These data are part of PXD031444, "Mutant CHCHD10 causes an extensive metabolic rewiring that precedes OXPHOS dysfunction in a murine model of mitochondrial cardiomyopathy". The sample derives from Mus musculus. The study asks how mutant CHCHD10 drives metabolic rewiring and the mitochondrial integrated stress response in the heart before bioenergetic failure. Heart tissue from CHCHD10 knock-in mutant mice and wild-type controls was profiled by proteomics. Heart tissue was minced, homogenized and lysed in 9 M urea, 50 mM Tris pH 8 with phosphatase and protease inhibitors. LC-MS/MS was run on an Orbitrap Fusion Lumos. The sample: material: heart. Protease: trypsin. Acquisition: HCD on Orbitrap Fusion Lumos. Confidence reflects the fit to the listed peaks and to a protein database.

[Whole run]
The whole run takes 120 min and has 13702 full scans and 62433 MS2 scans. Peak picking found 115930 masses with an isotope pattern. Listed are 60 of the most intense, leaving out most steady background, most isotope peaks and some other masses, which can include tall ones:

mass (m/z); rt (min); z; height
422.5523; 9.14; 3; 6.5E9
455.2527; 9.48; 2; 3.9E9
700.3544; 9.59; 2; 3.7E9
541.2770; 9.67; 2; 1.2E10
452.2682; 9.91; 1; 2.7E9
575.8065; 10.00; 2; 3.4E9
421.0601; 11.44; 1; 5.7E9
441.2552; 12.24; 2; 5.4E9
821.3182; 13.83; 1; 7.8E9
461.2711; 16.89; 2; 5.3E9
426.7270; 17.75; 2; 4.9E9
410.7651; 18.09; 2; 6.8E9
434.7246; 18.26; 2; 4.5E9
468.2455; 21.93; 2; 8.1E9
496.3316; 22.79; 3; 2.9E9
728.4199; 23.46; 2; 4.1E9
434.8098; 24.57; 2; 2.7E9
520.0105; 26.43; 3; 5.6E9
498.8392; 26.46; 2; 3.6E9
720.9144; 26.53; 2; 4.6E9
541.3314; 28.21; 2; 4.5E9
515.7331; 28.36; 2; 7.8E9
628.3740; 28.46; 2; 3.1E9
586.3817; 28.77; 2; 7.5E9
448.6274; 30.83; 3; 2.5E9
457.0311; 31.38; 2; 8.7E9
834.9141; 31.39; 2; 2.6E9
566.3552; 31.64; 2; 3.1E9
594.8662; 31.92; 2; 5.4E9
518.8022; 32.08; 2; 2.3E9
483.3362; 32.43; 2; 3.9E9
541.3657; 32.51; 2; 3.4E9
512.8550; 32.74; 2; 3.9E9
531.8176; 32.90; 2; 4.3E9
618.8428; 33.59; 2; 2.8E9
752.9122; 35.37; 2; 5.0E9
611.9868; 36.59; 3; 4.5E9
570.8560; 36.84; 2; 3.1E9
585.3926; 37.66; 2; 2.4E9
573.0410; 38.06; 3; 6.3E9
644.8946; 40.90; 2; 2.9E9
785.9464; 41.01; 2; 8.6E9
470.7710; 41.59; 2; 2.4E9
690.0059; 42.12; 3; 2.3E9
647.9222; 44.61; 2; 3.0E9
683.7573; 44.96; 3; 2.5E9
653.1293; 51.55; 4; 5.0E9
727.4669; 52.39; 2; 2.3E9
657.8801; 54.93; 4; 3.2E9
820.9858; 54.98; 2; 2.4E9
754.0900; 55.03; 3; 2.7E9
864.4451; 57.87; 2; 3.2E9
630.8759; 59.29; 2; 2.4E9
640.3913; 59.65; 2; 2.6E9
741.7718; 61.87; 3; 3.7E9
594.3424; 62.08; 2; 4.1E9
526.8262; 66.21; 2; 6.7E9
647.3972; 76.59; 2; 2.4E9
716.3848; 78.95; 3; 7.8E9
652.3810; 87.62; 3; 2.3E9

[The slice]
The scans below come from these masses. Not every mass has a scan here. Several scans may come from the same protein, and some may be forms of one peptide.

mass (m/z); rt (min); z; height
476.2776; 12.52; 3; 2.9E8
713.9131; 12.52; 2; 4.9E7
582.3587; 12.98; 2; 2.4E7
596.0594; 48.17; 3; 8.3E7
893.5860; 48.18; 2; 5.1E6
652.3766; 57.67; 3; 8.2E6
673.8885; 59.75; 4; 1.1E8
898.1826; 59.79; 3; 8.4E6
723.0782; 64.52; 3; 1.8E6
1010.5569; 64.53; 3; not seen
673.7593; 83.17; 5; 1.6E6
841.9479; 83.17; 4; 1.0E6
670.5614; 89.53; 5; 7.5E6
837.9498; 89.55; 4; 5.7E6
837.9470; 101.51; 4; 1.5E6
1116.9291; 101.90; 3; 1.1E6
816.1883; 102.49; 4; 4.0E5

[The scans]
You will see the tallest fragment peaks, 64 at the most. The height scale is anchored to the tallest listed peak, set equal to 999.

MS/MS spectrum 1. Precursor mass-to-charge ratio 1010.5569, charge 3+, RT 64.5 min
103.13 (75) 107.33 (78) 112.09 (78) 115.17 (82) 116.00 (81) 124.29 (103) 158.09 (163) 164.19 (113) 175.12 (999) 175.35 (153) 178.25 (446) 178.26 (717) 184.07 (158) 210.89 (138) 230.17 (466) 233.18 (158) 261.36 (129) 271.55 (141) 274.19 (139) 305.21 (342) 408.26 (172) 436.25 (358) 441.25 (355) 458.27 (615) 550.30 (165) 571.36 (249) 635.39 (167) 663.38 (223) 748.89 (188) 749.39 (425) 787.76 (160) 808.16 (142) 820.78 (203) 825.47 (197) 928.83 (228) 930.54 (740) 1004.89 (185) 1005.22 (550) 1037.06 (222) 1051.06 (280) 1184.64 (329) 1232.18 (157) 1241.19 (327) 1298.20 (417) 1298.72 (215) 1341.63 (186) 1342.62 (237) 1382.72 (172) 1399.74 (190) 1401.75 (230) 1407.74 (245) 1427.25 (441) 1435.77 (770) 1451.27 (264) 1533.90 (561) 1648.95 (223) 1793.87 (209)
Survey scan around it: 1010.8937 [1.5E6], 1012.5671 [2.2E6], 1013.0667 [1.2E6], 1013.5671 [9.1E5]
Ions assigned: [(175.12, "y1 +R"), (274.19, "y2 +V"), (458.27, "y4 +PS"), (571.36, "y5 +L"), (930.54, "y8 +PYV"), (1533.90, "y11 +NGK[TMTpro]"), (436.25, "b1 +[TMTpro]-M"), (550.30, "b2 +N"), (663.38, "b3 +L"), (748.89, "b11^2+"), (158.09, "y1-NH3"), (441.25, "y4-NH3"), (1232.18, "y20-NH3^2+"), (408.26, "a1"), (635.39, "a3"), (112.09, "immonium R-NH3"), (305.21, "whole tag")]
Suggested sequence: [TMTpro]-MNLGVGAYRDDNGK[TMTpro]PYVLPSVR
How sure: 0.90
Could also be: none found
Protein: Aspartate aminotransferase, mitochondrial (Got2, P05202)

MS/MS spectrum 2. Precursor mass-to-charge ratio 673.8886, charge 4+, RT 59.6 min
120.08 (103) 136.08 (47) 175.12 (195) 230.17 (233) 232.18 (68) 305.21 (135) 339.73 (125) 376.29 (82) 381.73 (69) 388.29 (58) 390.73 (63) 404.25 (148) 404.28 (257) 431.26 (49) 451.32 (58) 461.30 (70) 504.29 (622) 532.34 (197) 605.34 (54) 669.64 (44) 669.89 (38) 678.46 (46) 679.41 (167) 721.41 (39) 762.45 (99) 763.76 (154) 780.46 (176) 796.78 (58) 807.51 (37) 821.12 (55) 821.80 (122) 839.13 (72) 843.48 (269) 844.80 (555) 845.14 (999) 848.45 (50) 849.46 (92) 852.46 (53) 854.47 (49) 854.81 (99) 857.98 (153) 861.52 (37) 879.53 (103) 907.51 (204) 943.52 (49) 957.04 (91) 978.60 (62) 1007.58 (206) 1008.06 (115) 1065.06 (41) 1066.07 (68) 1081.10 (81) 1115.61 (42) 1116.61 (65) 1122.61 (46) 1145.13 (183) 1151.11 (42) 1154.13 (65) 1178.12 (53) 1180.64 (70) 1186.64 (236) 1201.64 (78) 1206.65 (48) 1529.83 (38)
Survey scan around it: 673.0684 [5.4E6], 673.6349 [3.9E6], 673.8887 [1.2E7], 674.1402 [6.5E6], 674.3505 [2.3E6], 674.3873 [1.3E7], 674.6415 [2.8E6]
Ions assigned: [(175.12, "y1 +R"), (678.46, "y3 +AK[TMTpro]"), (339.73, "y3^2+"), (807.51, "y4 +E"), (404.25, "y4^2+"), (1007.58, "y6 +AE"), (504.29, "y6^2+"), (1122.61, "y7 +D"), (857.98, "y9^2+ +C[Carbamidomethyl]K[TMTpro]"), (907.51, "y10^2+ +V"), (605.34, "y10^3+"), (957.04, "y11^2+ +V"), (1081.10, "y13^2+ +FT"), (1116.61, "y14^2+ +A"), (1145.13, "y15^2+ +G"), (763.76, "y15^3+"), (404.28, "b1 +[TMTpro]-V"), (461.30, "b2 +G"), (532.34, "b3 +A"), (679.41, "b4 +F"), (780.46, "b5 +T"), (879.53, "b6 +V"), (978.60, "b7 +V"), (843.48, "b10^2+ +C[Carbamidomethyl]K[TMTpro]D"), (943.52, "b12^2+ +AE"), (849.46, "y9-NH3^2+"), (762.45, "b5-H2O"), (861.52, "b6-H2O"), (376.29, "a1"), (669.64, "precursor-NH3^4+"), (120.08, "immonium F"), (305.21, "whole tag"), (669.89, "precursor-NH3^4+ M+1")]
Suggested sequence: [TMTpro]-VGAFTVVC[Carbamidomethyl]K[TMTpro]DAEEAK[TMTpro]R
How sure: 0.99
Could also be: none found
Protein: Aspartate aminotransferase, mitochondrial (Got2, P05202)

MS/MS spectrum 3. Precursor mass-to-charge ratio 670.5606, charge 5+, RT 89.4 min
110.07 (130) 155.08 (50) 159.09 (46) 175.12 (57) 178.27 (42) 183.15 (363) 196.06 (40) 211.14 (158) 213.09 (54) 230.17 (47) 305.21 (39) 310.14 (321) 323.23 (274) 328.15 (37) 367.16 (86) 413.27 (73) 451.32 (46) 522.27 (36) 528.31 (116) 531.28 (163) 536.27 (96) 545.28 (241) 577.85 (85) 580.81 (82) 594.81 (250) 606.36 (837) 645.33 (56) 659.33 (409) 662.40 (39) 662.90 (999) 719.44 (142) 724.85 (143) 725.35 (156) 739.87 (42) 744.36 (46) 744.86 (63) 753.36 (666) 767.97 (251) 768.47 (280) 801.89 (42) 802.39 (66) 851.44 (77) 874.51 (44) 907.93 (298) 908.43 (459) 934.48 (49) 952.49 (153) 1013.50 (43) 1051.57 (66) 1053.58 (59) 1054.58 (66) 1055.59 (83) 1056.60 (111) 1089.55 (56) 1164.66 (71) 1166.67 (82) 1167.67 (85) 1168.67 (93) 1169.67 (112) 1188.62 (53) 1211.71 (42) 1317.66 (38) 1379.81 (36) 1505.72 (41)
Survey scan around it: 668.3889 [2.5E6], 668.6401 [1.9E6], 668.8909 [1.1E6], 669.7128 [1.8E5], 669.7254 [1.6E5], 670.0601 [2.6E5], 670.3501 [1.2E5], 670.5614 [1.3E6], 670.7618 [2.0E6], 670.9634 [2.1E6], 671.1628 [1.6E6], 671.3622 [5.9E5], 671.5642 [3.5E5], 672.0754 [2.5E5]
Ions assigned: [(175.12, "y1 +R"), (413.27, "y4^2+ +AFK[TMTpro]"), (528.31, "y6^2+ +TE"), (577.85, "y7^2+ +V"), (1211.71, "y8 +G"), (606.36, "y8^2+"), (662.90, "y9^2+ +L"), (719.44, "y10^2+ +I"), (767.97, "y11^2+ +P"), (851.44, "b4"), (952.49, "b5 +T"), (1089.55, "b6 +H"), (545.28, "b6^2+"), (1188.62, "b7 +V"), (594.81, "b7^2+"), (1317.66, "b8 +E"), (659.33, "b8^2+"), (724.85, "b9^2+ +M"), (1505.72, "b10 +G"), (753.36, "b10^2+"), (801.89, "b11^2+ +P"), (907.93, "b13^2+ +PD"), (934.48, "b5-H2O"), (536.27, "b6-H2O^2+"), (744.36, "b10-H2O^2+"), (155.08, "int GP"), (183.15, "int PI-CO"), (211.14, "int PI"), (213.09, "int PD"), (310.14, "int PPD"), (367.16, "int GPPD"), (110.07, "immonium H"), (159.09, "immonium W"), (305.21, "whole tag"), (725.35, "b9^2+ M+1"), (744.86, "b10-H2O^2+ M+1"), (768.47, "y11^2+ M+1"), (802.39, "b11^2+ M+1"), (908.43, "b13^2+ M+1")]
Suggested sequence: [TMTpro]-SSWWTHVEMGPPDPILGVTEAFK[TMTpro]R
How sure: 0.99
Could also be: none found
Protein: Aspartate aminotransferase, mitochondrial (Got2, P05202)

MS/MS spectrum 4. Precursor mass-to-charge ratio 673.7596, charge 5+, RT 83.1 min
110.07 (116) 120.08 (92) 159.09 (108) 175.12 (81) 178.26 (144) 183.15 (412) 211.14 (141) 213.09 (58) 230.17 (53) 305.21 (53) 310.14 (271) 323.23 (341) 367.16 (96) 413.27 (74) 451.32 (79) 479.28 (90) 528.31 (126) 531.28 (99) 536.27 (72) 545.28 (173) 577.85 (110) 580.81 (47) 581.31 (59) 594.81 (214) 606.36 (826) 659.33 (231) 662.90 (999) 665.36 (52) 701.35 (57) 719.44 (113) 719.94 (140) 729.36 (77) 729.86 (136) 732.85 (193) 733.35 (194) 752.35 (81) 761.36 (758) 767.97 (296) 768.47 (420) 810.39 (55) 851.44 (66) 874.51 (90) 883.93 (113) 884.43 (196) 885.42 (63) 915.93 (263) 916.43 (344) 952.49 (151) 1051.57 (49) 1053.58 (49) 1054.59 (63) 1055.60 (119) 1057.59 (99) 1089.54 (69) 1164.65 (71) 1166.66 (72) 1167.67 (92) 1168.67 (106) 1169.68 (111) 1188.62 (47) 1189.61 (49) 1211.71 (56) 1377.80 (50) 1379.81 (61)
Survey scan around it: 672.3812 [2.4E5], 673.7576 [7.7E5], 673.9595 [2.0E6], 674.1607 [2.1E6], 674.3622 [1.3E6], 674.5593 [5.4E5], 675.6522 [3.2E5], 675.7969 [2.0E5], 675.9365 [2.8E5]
Compared with scan 3, this peptide measures about 15.99 Da heavier. The peaks in common include that scan's y4^2+, y6^2+, y7^2+, y8, y8^2+, y9^2+, y10^2+ and y11^2+. Shifted by that mass, divided by the ion's charge: that scan's b9^2+ to 732.85, b10^2+ to 761.36, b13^2+ to 915.93.
Ions assigned: [(175.12, "y1 +R"), (413.27, "y4^2+ +AFK[TMTpro]"), (528.31, "y6^2+ +TE"), (577.85, "y7^2+ +V"), (1211.71, "y8 +G"), (606.36, "y8^2+"), (662.90, "y9^2+ +L"), (719.44, "y10^2+ +I"), (767.97, "y11^2+ +P"), (479.28, "b2 +[TMTpro]-SS"), (665.36, "b3 +W"), (851.44, "b4 +W"), (952.49, "b5 +T"), (1089.54, "b6 +H"), (545.28, "b6^2+"), (1188.62, "b7 +V"), (594.81, "b7^2+"), (659.33, "b8^2+ +E"), (732.85, "b9^2+ +M[Oxidation]"), (761.36, "b10^2+ +G"), (915.93, "b13^2+ +PPD"), (536.27, "b6-H2O^2+"), (752.35, "b10-H2O^2+"), (183.15, "int PI-CO"), (211.14, "int PI"), (213.09, "int PD"), (310.14, "int PPD"), (367.16, "int GPPD"), (110.07, "immonium H"), (120.08, "immonium F"), (159.09, "immonium W"), (305.21, "whole tag"), (719.94, "y10^2+ M+1"), (733.35, "b9^2+ M+1"), (768.47, "y11^2+ M+1"), (916.43, "b13^2+ M+1"), (1189.61, "b7 M+1")]
Suggested sequence: [TMTpro]-SSWWTHVEM[Oxidation]GPPDPILGVTEAFK[TMTpro]R
How sure: 0.99
Could also be: none found
Protein: Aspartate aminotransferase, mitochondrial (Got2, P05202)

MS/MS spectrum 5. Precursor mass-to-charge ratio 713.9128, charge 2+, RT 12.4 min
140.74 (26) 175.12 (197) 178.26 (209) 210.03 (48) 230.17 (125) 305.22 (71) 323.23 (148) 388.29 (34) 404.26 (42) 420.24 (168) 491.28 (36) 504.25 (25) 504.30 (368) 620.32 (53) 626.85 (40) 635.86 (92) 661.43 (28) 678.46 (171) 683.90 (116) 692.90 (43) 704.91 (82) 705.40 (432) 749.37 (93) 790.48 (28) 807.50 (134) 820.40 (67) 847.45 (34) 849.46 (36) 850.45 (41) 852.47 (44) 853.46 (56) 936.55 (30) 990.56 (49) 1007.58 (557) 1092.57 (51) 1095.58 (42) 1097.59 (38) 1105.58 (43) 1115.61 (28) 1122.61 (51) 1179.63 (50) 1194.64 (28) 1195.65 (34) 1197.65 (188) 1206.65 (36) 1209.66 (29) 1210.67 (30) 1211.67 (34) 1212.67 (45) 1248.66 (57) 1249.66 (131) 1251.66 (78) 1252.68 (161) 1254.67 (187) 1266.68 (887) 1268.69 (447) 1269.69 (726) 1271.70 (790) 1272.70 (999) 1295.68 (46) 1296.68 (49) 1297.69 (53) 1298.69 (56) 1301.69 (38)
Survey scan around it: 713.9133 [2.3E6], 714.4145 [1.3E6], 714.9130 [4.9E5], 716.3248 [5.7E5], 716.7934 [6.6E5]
Compared with scan 2, this peptide measures about 1265.71 Da lighter. The peaks in common include scan 2's y1, y3, y4, y4^2+, y6 and y6^2+.
Ions assigned: [(175.12, "y1 +R"), (678.46, "y3 +AK[TMTpro]"), (807.50, "y4 +E"), (404.26, "y4^2+"), (936.55, "y5 +E"), (1007.58, "y6 +A"), (504.30, "y6^2+"), (420.24, "b1 +[TMTpro]-D"), (491.28, "b2 +A"), (620.32, "b3 +E"), (749.37, "b4 +E"), (820.40, "b5 +A"), (626.85, "b6^2+ +K[TMTpro]"), (661.43, "y3-NH3"), (790.48, "y4-NH3"), (990.56, "y6-NH3"), (704.91, "precursor-H2O^2+"), (705.40, "precursor-NH3^2+"), (305.22, "whole tag")]
Suggested sequence: [TMTpro]-DAEEAK[TMTpro]R
How sure: 0.99
Could also be: none found
Protein: Aspartate aminotransferase, mitochondrial (Got2, P05202)

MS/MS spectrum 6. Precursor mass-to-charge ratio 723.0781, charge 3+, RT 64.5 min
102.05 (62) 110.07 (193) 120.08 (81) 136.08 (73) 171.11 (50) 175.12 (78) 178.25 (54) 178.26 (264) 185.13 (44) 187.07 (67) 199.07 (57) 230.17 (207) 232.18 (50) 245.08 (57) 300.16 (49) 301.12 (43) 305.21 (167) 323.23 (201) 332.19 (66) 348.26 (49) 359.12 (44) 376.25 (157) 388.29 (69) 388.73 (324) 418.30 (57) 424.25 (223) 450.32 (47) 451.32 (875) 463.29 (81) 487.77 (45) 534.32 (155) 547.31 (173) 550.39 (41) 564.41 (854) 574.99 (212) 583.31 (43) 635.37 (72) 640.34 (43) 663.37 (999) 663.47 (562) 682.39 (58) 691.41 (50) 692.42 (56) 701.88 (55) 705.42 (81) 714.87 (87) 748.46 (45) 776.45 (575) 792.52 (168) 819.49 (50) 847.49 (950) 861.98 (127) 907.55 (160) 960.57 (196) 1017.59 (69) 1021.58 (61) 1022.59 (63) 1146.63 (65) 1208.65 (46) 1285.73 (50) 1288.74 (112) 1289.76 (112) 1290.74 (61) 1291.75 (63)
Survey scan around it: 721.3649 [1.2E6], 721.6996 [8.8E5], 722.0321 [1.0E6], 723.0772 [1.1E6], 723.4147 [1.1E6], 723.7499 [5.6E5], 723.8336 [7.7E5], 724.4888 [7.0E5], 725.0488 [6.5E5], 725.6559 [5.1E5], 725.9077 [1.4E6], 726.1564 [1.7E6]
Ions assigned: [(451.32, "y1 +K[TMTpro]"), (564.41, "y2 +L"), (663.47, "y3 +V"), (792.52, "y4 +E"), (907.55, "y5 +N[Deamidated]"), (1021.58, "y6 +N"), (376.25, "b1 +[TMTpro]-A"), (463.29, "b2 +S"), (534.32, "b3 +A"), (663.37, "b4 +E"), (776.45, "b5 +L"), (847.49, "b6 +A"), (960.57, "b7 +L"), (1017.59, "b8 +G"), (1146.63, "b9 +E"), (348.26, "a1"), (635.37, "a4"), (748.46, "a5"), (819.49, "a6"), (171.11, "int LG"), (185.13, "int LA"), (187.07, "int GE"), (245.08, "int N[Deamidated]E"), (300.16, "int LGE"), (301.12, "int GEN"), (359.12, "int ENN[Deamidated]"), (102.05, "immonium E"), (305.21, "whole tag"), (1022.59, "y6 M+1")]
Suggested sequence: [TMTpro]-ASAELALGENN[Deamidated]EVLK[TMTpro]
How sure: 0.95
Could also be: none found
Protein: Aspartate aminotransferase, mitochondrial (Got2, P05202)

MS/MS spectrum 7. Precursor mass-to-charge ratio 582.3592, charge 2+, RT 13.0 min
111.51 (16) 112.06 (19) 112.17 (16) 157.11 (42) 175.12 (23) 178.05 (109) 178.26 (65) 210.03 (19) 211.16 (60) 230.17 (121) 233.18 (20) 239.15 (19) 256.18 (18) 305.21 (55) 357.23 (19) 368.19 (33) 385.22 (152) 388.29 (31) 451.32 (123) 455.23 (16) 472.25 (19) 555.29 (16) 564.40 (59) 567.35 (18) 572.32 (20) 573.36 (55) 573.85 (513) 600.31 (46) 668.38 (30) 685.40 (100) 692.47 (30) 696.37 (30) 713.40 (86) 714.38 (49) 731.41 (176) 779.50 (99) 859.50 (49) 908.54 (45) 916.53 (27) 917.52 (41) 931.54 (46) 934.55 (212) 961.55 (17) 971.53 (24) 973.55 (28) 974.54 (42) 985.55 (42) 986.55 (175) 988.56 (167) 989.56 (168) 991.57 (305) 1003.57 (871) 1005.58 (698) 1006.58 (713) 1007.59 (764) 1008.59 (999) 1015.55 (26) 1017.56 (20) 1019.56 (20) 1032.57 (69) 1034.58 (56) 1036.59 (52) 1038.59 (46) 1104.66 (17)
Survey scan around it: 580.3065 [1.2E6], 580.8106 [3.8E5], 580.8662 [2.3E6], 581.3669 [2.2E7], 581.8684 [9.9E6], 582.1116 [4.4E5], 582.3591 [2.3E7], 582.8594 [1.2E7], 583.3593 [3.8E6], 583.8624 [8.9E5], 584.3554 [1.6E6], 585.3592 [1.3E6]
Ions assigned: [(451.32, "y1 +K[TMTpro]"), (564.40, "y2 +L"), (692.47, "y3 +Q"), (779.50, "y4 +S"), (908.54, "y5 +E"), (256.18, "b2 +RV"), (385.22, "b3 +E"), (472.25, "b4 +S"), (600.31, "b5 +Q"), (713.40, "b6 +L"), (239.15, "b2-NH3"), (368.19, "b3-NH3"), (455.23, "b4-NH3"), (696.37, "b6-NH3"), (357.23, "a3"), (572.32, "a5"), (685.40, "a6"), (573.36, "precursor-H2O^2+"), (573.85, "precursor-NH3^2+"), (305.21, "whole tag")]
Suggested sequence: RVESQLK[TMTpro]
How sure: 0.90
Could also be: none found
Protein: Aspartate aminotransferase, mitochondrial (Got2, P05202)

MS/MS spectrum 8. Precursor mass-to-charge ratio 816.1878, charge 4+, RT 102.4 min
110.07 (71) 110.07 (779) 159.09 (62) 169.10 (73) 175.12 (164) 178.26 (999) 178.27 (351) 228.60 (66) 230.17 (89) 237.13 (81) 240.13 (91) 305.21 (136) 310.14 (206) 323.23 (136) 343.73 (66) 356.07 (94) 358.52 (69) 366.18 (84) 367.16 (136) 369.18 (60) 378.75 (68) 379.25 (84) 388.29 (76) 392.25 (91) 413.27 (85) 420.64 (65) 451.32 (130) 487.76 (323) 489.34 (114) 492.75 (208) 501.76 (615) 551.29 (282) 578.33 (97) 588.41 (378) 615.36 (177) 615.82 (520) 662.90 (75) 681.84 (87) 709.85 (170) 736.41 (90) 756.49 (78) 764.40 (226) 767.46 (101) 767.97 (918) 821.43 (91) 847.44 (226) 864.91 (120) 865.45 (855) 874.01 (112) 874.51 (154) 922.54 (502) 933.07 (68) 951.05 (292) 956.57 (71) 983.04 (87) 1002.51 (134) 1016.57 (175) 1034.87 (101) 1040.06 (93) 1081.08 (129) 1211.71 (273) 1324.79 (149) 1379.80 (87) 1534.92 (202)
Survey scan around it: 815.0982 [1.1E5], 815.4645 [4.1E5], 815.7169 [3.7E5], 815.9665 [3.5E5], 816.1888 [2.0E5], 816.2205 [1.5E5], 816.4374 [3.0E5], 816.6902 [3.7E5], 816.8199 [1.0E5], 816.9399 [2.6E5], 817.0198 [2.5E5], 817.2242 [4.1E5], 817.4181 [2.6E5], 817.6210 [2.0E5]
Against scan 3, the neutral mass is about 87.04 Da lighter. Shared peaks include scan 3's y1, y4^2+, y8, y9^2+ and y11^2+. Shifted by that mass, divided by the ion's charge: scan 3's b4 to 764.40 (b3 here), b5 to 865.45 (b4 here), b6 to 1002.51 (b5 here), b6^2+ to 501.76 (b5^2+ here), b7^2+ to 551.29 (b6^2+ here).
Ions assigned: [(175.12, "y1 +R"), (413.27, "y4^2+ +AFK[TMTpro]"), (1211.71, "y8"), (1324.79, "y9 +L"), (662.90, "y9^2+"), (1534.92, "y11 +PI"), (767.97, "y11^2+"), (874.01, "y13^2+ +PD"), (922.54, "y14^2+ +P"), (615.36, "y14^3+"), (951.05, "y15^2+ +G"), (1016.57, "y16^2+ +M"), (1081.08, "y17^2+ +E"), (392.25, "b1 +[TMTpro]-S"), (578.33, "b2 +W"), (764.40, "b3 +W"), (865.45, "b4 +T"), (1002.51, "b5 +H"), (501.76, "b5^2+"), (551.29, "b6^2+ +V"), (615.82, "b7^2+ +E"), (709.85, "b9^2+ +MG"), (847.44, "b4-H2O"), (492.75, "b5-H2O^2+"), (736.41, "a3"), (237.13, "int HV"), (310.14, "int PPD"), (366.18, "int HVE"), (367.16, "int GPPD"), (110.07, "immonium H"), (159.09, "immonium W"), (305.21, "whole tag"), (874.51, "y13^2+ M+1")]
Suggested sequence: [TMTpro]-SWWTHVEMGPPDPILGVTEAFK[TMTpro]R
How sure: 0.99
Could also be: none found
Protein: Aspartate aminotransferase, mitochondrial (Got2, P05202)

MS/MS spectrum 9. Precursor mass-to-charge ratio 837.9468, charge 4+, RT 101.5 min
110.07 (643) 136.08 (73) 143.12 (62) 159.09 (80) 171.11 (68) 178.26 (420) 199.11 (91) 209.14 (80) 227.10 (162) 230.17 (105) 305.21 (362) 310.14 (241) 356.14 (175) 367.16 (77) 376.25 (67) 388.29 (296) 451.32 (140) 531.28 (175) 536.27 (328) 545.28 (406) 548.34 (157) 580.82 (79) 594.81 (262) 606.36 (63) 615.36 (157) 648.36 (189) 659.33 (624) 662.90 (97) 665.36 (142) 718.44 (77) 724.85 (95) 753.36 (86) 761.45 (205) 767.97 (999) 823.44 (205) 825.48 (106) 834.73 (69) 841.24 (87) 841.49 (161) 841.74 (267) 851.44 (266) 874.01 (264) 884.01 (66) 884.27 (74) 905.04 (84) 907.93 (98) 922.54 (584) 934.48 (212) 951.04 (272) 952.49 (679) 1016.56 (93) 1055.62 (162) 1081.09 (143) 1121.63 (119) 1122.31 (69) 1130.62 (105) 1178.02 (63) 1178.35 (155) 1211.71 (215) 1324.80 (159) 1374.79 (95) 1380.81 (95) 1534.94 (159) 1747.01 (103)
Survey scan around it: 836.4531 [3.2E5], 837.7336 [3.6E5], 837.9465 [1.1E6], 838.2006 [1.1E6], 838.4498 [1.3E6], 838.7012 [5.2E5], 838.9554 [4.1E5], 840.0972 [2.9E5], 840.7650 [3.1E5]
Same neutral mass as scan 3, at another charge, but 12 min later. The peaks in common include scan 3's b8^2+, b9^2+, b10^2+, b13^2+, y8, y8^2+, y9^2+ and y11^2+.
Ions assigned: [(1055.62, "y6"), (1211.71, "y8 +GV"), (606.36, "y8^2+"), (1324.80, "y9 +L"), (662.90, "y9^2+"), (767.97, "y11^2+ +PI"), (825.48, "y12^2+ +D"), (1747.01, "y13 +P"), (874.01, "y13^2+"), (922.54, "y14^2+ +P"), (615.36, "y14^3+"), (951.04, "y15^2+ +G"), (1016.56, "y16^2+ +M"), (1081.09, "y17^2+ +E"), (1130.62, "y18^2+ +V"), (665.36, "b3 +[TMTpro]-SSW"), (851.44, "b4 +W"), (952.49, "b5 +T"), (545.28, "b6^2+ +H"), (594.81, "b7^2+ +V"), (659.33, "b8^2+ +E"), (724.85, "b9^2+ +M"), (753.36, "b10^2+ +G"), (907.93, "b13^2+ +PPD"), (934.48, "b5-H2O"), (536.27, "b6-H2O^2+"), (143.12, "int LG-CO"), (171.11, "int LG"), (310.14, "int PPD"), (367.16, "int GPPD"), (110.07, "immonium H"), (159.09, "immonium W"), (305.21, "whole tag")]
Suggested sequence: [TMTpro]-SSWWTHVEMGPPDPILGVTEAFK[TMTpro]R
How sure: 0.99
Could also be: none found
Protein: Aspartate aminotransferase, mitochondrial (Got2, P05202)

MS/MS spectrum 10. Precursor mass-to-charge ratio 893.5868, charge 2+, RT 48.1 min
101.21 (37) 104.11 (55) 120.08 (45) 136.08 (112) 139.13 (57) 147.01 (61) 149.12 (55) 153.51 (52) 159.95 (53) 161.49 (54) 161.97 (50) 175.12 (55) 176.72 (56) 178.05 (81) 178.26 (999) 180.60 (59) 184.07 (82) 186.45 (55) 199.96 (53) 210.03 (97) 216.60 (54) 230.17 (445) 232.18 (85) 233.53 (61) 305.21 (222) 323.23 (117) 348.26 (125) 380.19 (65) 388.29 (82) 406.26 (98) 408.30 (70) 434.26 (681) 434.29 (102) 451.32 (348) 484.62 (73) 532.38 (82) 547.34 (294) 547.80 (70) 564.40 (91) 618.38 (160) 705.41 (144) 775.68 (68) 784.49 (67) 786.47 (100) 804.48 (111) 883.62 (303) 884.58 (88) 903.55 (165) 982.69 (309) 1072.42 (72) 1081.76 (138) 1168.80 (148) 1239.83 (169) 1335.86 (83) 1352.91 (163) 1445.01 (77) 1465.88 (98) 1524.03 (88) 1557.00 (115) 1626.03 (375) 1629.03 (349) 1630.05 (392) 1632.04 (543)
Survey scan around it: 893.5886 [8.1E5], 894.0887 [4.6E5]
Ions assigned: [(451.32, "y1 +K[TMTpro]"), (883.62, "y2 +K[TMTpro]"), (982.69, "y3 +V"), (1081.76, "y4 +V"), (1168.80, "y5 +S"), (1239.83, "y6 +A"), (1352.91, "y7 +I"), (434.26, "b1 +[TMTpro]-E"), (547.34, "b2 +I"), (618.38, "b3 +A"), (705.41, "b4 +S"), (804.48, "b5 +V"), (903.55, "b6 +V"), (1335.86, "b7 +K[TMTpro]"), (434.29, "y1-NH3"), (786.47, "b5-H2O"), (406.26, "a1"), (884.58, "precursor-H2O^2+"), (305.21, "whole tag")]
Suggested sequence: [TMTpro]-EIASVVK[TMTpro]K[TMTpro]
How sure: 0.99
Could also be: none found
Protein: Aspartate aminotransferase, mitochondrial (Got2, P05202)

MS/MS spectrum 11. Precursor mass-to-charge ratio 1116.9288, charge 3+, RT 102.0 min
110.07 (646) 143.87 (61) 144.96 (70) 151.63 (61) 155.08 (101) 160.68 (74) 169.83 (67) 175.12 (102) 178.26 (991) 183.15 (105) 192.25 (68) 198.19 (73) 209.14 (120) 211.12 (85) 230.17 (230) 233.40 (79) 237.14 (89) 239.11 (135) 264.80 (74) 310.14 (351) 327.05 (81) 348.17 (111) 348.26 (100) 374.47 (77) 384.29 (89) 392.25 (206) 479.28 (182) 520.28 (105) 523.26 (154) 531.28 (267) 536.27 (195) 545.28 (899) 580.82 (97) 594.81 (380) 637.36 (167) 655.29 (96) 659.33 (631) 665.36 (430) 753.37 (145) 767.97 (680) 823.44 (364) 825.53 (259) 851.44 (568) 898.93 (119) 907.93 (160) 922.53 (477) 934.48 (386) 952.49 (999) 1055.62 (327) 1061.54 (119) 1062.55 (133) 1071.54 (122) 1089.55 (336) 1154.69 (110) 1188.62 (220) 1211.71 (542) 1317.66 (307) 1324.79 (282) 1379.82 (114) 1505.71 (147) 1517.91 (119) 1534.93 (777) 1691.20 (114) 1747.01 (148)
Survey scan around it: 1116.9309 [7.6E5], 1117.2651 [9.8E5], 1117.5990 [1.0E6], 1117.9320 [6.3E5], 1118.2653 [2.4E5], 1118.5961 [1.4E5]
Same neutral mass as scan 3, at another charge, but 13 min later. Recurring here: that scan's b8, b8^2+, b10, b10^2+, b13^2+, y1, y8 and y11^2+.
Ions assigned: [(175.12, "y1 +R"), (825.53, "y4 +AFK[TMTpro]"), (1055.62, "y6 +TE"), (1154.69, "y7 +V"), (1211.71, "y8 +G"), (1324.79, "y9 +L"), (1534.93, "y11 +PI"), (767.97, "y11^2+"), (1747.01, "y13 +PD"), (922.53, "y14^2+ +P"), (392.25, "b1 +[TMTpro]-S"), (479.28, "b2 +S"), (665.36, "b3 +W"), (851.44, "b4 +W"), (952.49, "b5 +T"), (1089.55, "b6 +H"), (545.28, "b6^2+"), (1188.62, "b7 +V"), (594.81, "b7^2+"), (1317.66, "b8 +E"), (659.33, "b8^2+"), (1505.71, "b10 +MG"), (753.37, "b10^2+"), (907.93, "b13^2+ +PPD"), (1517.91, "y11-NH3"), (934.48, "b5-H2O"), (1071.54, "b6-H2O"), (536.27, "b6-H2O^2+"), (898.93, "b13-H2O^2+"), (637.36, "a3"), (823.44, "a4"), (1061.54, "a6"), (155.08, "int GP"), (209.14, "int HV-CO"), (211.12, "int TH-CO"), (237.14, "int HV"), (239.11, "int TH"), (310.14, "int PPD"), (520.28, "int PPDPI"), (110.07, "immonium H"), (1062.55, "a6 M+1")]
Suggested sequence: [TMTpro]-SSWWTHVEMGPPDPILGVTEAFK[TMTpro]R
How sure: 0.99
Could also be: none found
Protein: Aspartate aminotransferase, mitochondrial (Got2, P05202)

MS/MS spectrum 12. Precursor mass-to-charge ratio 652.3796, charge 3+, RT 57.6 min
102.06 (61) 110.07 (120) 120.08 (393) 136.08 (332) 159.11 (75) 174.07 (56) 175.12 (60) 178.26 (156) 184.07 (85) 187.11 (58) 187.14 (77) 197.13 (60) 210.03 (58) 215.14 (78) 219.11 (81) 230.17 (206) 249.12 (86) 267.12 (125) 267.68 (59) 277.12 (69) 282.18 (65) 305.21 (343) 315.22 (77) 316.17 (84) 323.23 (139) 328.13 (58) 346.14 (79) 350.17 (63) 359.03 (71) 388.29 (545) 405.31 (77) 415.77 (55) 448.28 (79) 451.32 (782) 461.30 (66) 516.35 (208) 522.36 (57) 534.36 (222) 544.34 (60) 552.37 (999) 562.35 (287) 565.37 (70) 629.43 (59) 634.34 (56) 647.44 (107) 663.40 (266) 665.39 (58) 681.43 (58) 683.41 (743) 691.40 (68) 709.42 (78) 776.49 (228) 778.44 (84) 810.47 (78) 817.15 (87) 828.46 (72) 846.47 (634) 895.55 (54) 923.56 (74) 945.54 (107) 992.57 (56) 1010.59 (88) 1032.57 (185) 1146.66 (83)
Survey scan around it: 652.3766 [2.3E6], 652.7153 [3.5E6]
Ions assigned: [(451.32, "y1 +K[TMTpro]"), (552.37, "y2 +T"), (683.41, "y3 +M"), (846.47, "y4 +Y"), (945.54, "y5 +V"), (1032.57, "y6 +S"), (215.14, "b2 +LT"), (647.44, "b3 +K[TMTpro]"), (776.49, "b4 +E"), (923.56, "b5 +F"), (1010.59, "b6 +S"), (534.36, "y2-H2O"), (267.68, "y2-H2O^2+"), (665.39, "y3-H2O"), (828.46, "y4-H2O"), (197.13, "b2-H2O"), (629.43, "b3-H2O"), (315.22, "b3-H2O^2+"), (992.57, "b6-H2O"), (187.14, "a2"), (895.55, "a5"), (159.11, "int SV-CO"), (187.11, "int SV"), (249.12, "int EF-CO"), (277.12, "int EF"), (350.17, "int SVY"), (544.34, "int K[TMTpro]E-H2O"), (562.35, "int K[TMTpro]E"), (663.40, "int TK[TMTpro]E"), (709.42, "int K[TMTpro]EF"), (810.47, "int TK[TMTpro]EF"), (102.06, "immonium E"), (120.08, "immonium F"), (136.08, "immonium Y"), (305.21, "whole tag")]
Suggested sequence: LTK[TMTpro]EFSVYMTK[TMTpro]
How sure: 0.99
Could also be: none found
Protein: Aspartate aminotransferase, mitochondrial (Got2, P05202)

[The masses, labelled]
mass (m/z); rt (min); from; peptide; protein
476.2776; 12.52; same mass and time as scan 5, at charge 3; [TMTpro]-DAEEAK[TMTpro]R; Got2
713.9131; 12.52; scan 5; [TMTpro]-DAEEAK[TMTpro]R; Got2
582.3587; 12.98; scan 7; RVESQLK[TMTpro]; Got2
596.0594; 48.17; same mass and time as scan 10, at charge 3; [TMTpro]-EIASVVK[TMTpro]K[TMTpro]; Got2
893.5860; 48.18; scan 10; [TMTpro]-EIASVVK[TMTpro]K[TMTpro]; Got2
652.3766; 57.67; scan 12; LTK[TMTpro]EFSVYMTK[TMTpro]; Got2
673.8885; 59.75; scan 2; [TMTpro]-VGAFTVVC[Carbamidomethyl]K[TMTpro]DAEEAK[TMTpro]R; Got2
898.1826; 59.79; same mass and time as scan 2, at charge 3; [TMTpro]-VGAFTVVC[Carbamidomethyl]K[TMTpro]DAEEAK[TMTpro]R; Got2
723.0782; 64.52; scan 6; [TMTpro]-ASAELALGENN[Deamidated]EVLK[TMTpro]; Got2
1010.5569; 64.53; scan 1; [TMTpro]-MNLGVGAYRDDNGK[TMTpro]PYVLPSVR; Got2
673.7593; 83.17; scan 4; [TMTpro]-SSWWTHVEM[Oxidation]GPPDPILGVTEAFK[TMTpro]R; Got2
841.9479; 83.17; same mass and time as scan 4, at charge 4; [TMTpro]-SSWWTHVEM[Oxidation]GPPDPILGVTEAFK[TMTpro]R; Got2
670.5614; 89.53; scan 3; [TMTpro]-SSWWTHVEMGPPDPILGVTEAFK[TMTpro]R; Got2
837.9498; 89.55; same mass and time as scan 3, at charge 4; [TMTpro]-SSWWTHVEMGPPDPILGVTEAFK[TMTpro]R; Got2
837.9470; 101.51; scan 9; [TMTpro]-SSWWTHVEMGPPDPILGVTEAFK[TMTpro]R; Got2
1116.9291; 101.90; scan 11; [TMTpro]-SSWWTHVEMGPPDPILGVTEAFK[TMTpro]R; Got2
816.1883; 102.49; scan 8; [TMTpro]-SWWTHVEMGPPDPILGVTEAFK[TMTpro]R; Got2

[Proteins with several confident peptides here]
- Scans 1, 2, 3, 4, 5, 6, 7, 8, 9, 10, 11 and 12: 9 peptides of Aspartate aminotransferase, mitochondrial (Got2, P05202). These scans cover residues 30-53, 60-81, 108-122, 228-235, 288-309 and 394-404 of its 430 residues.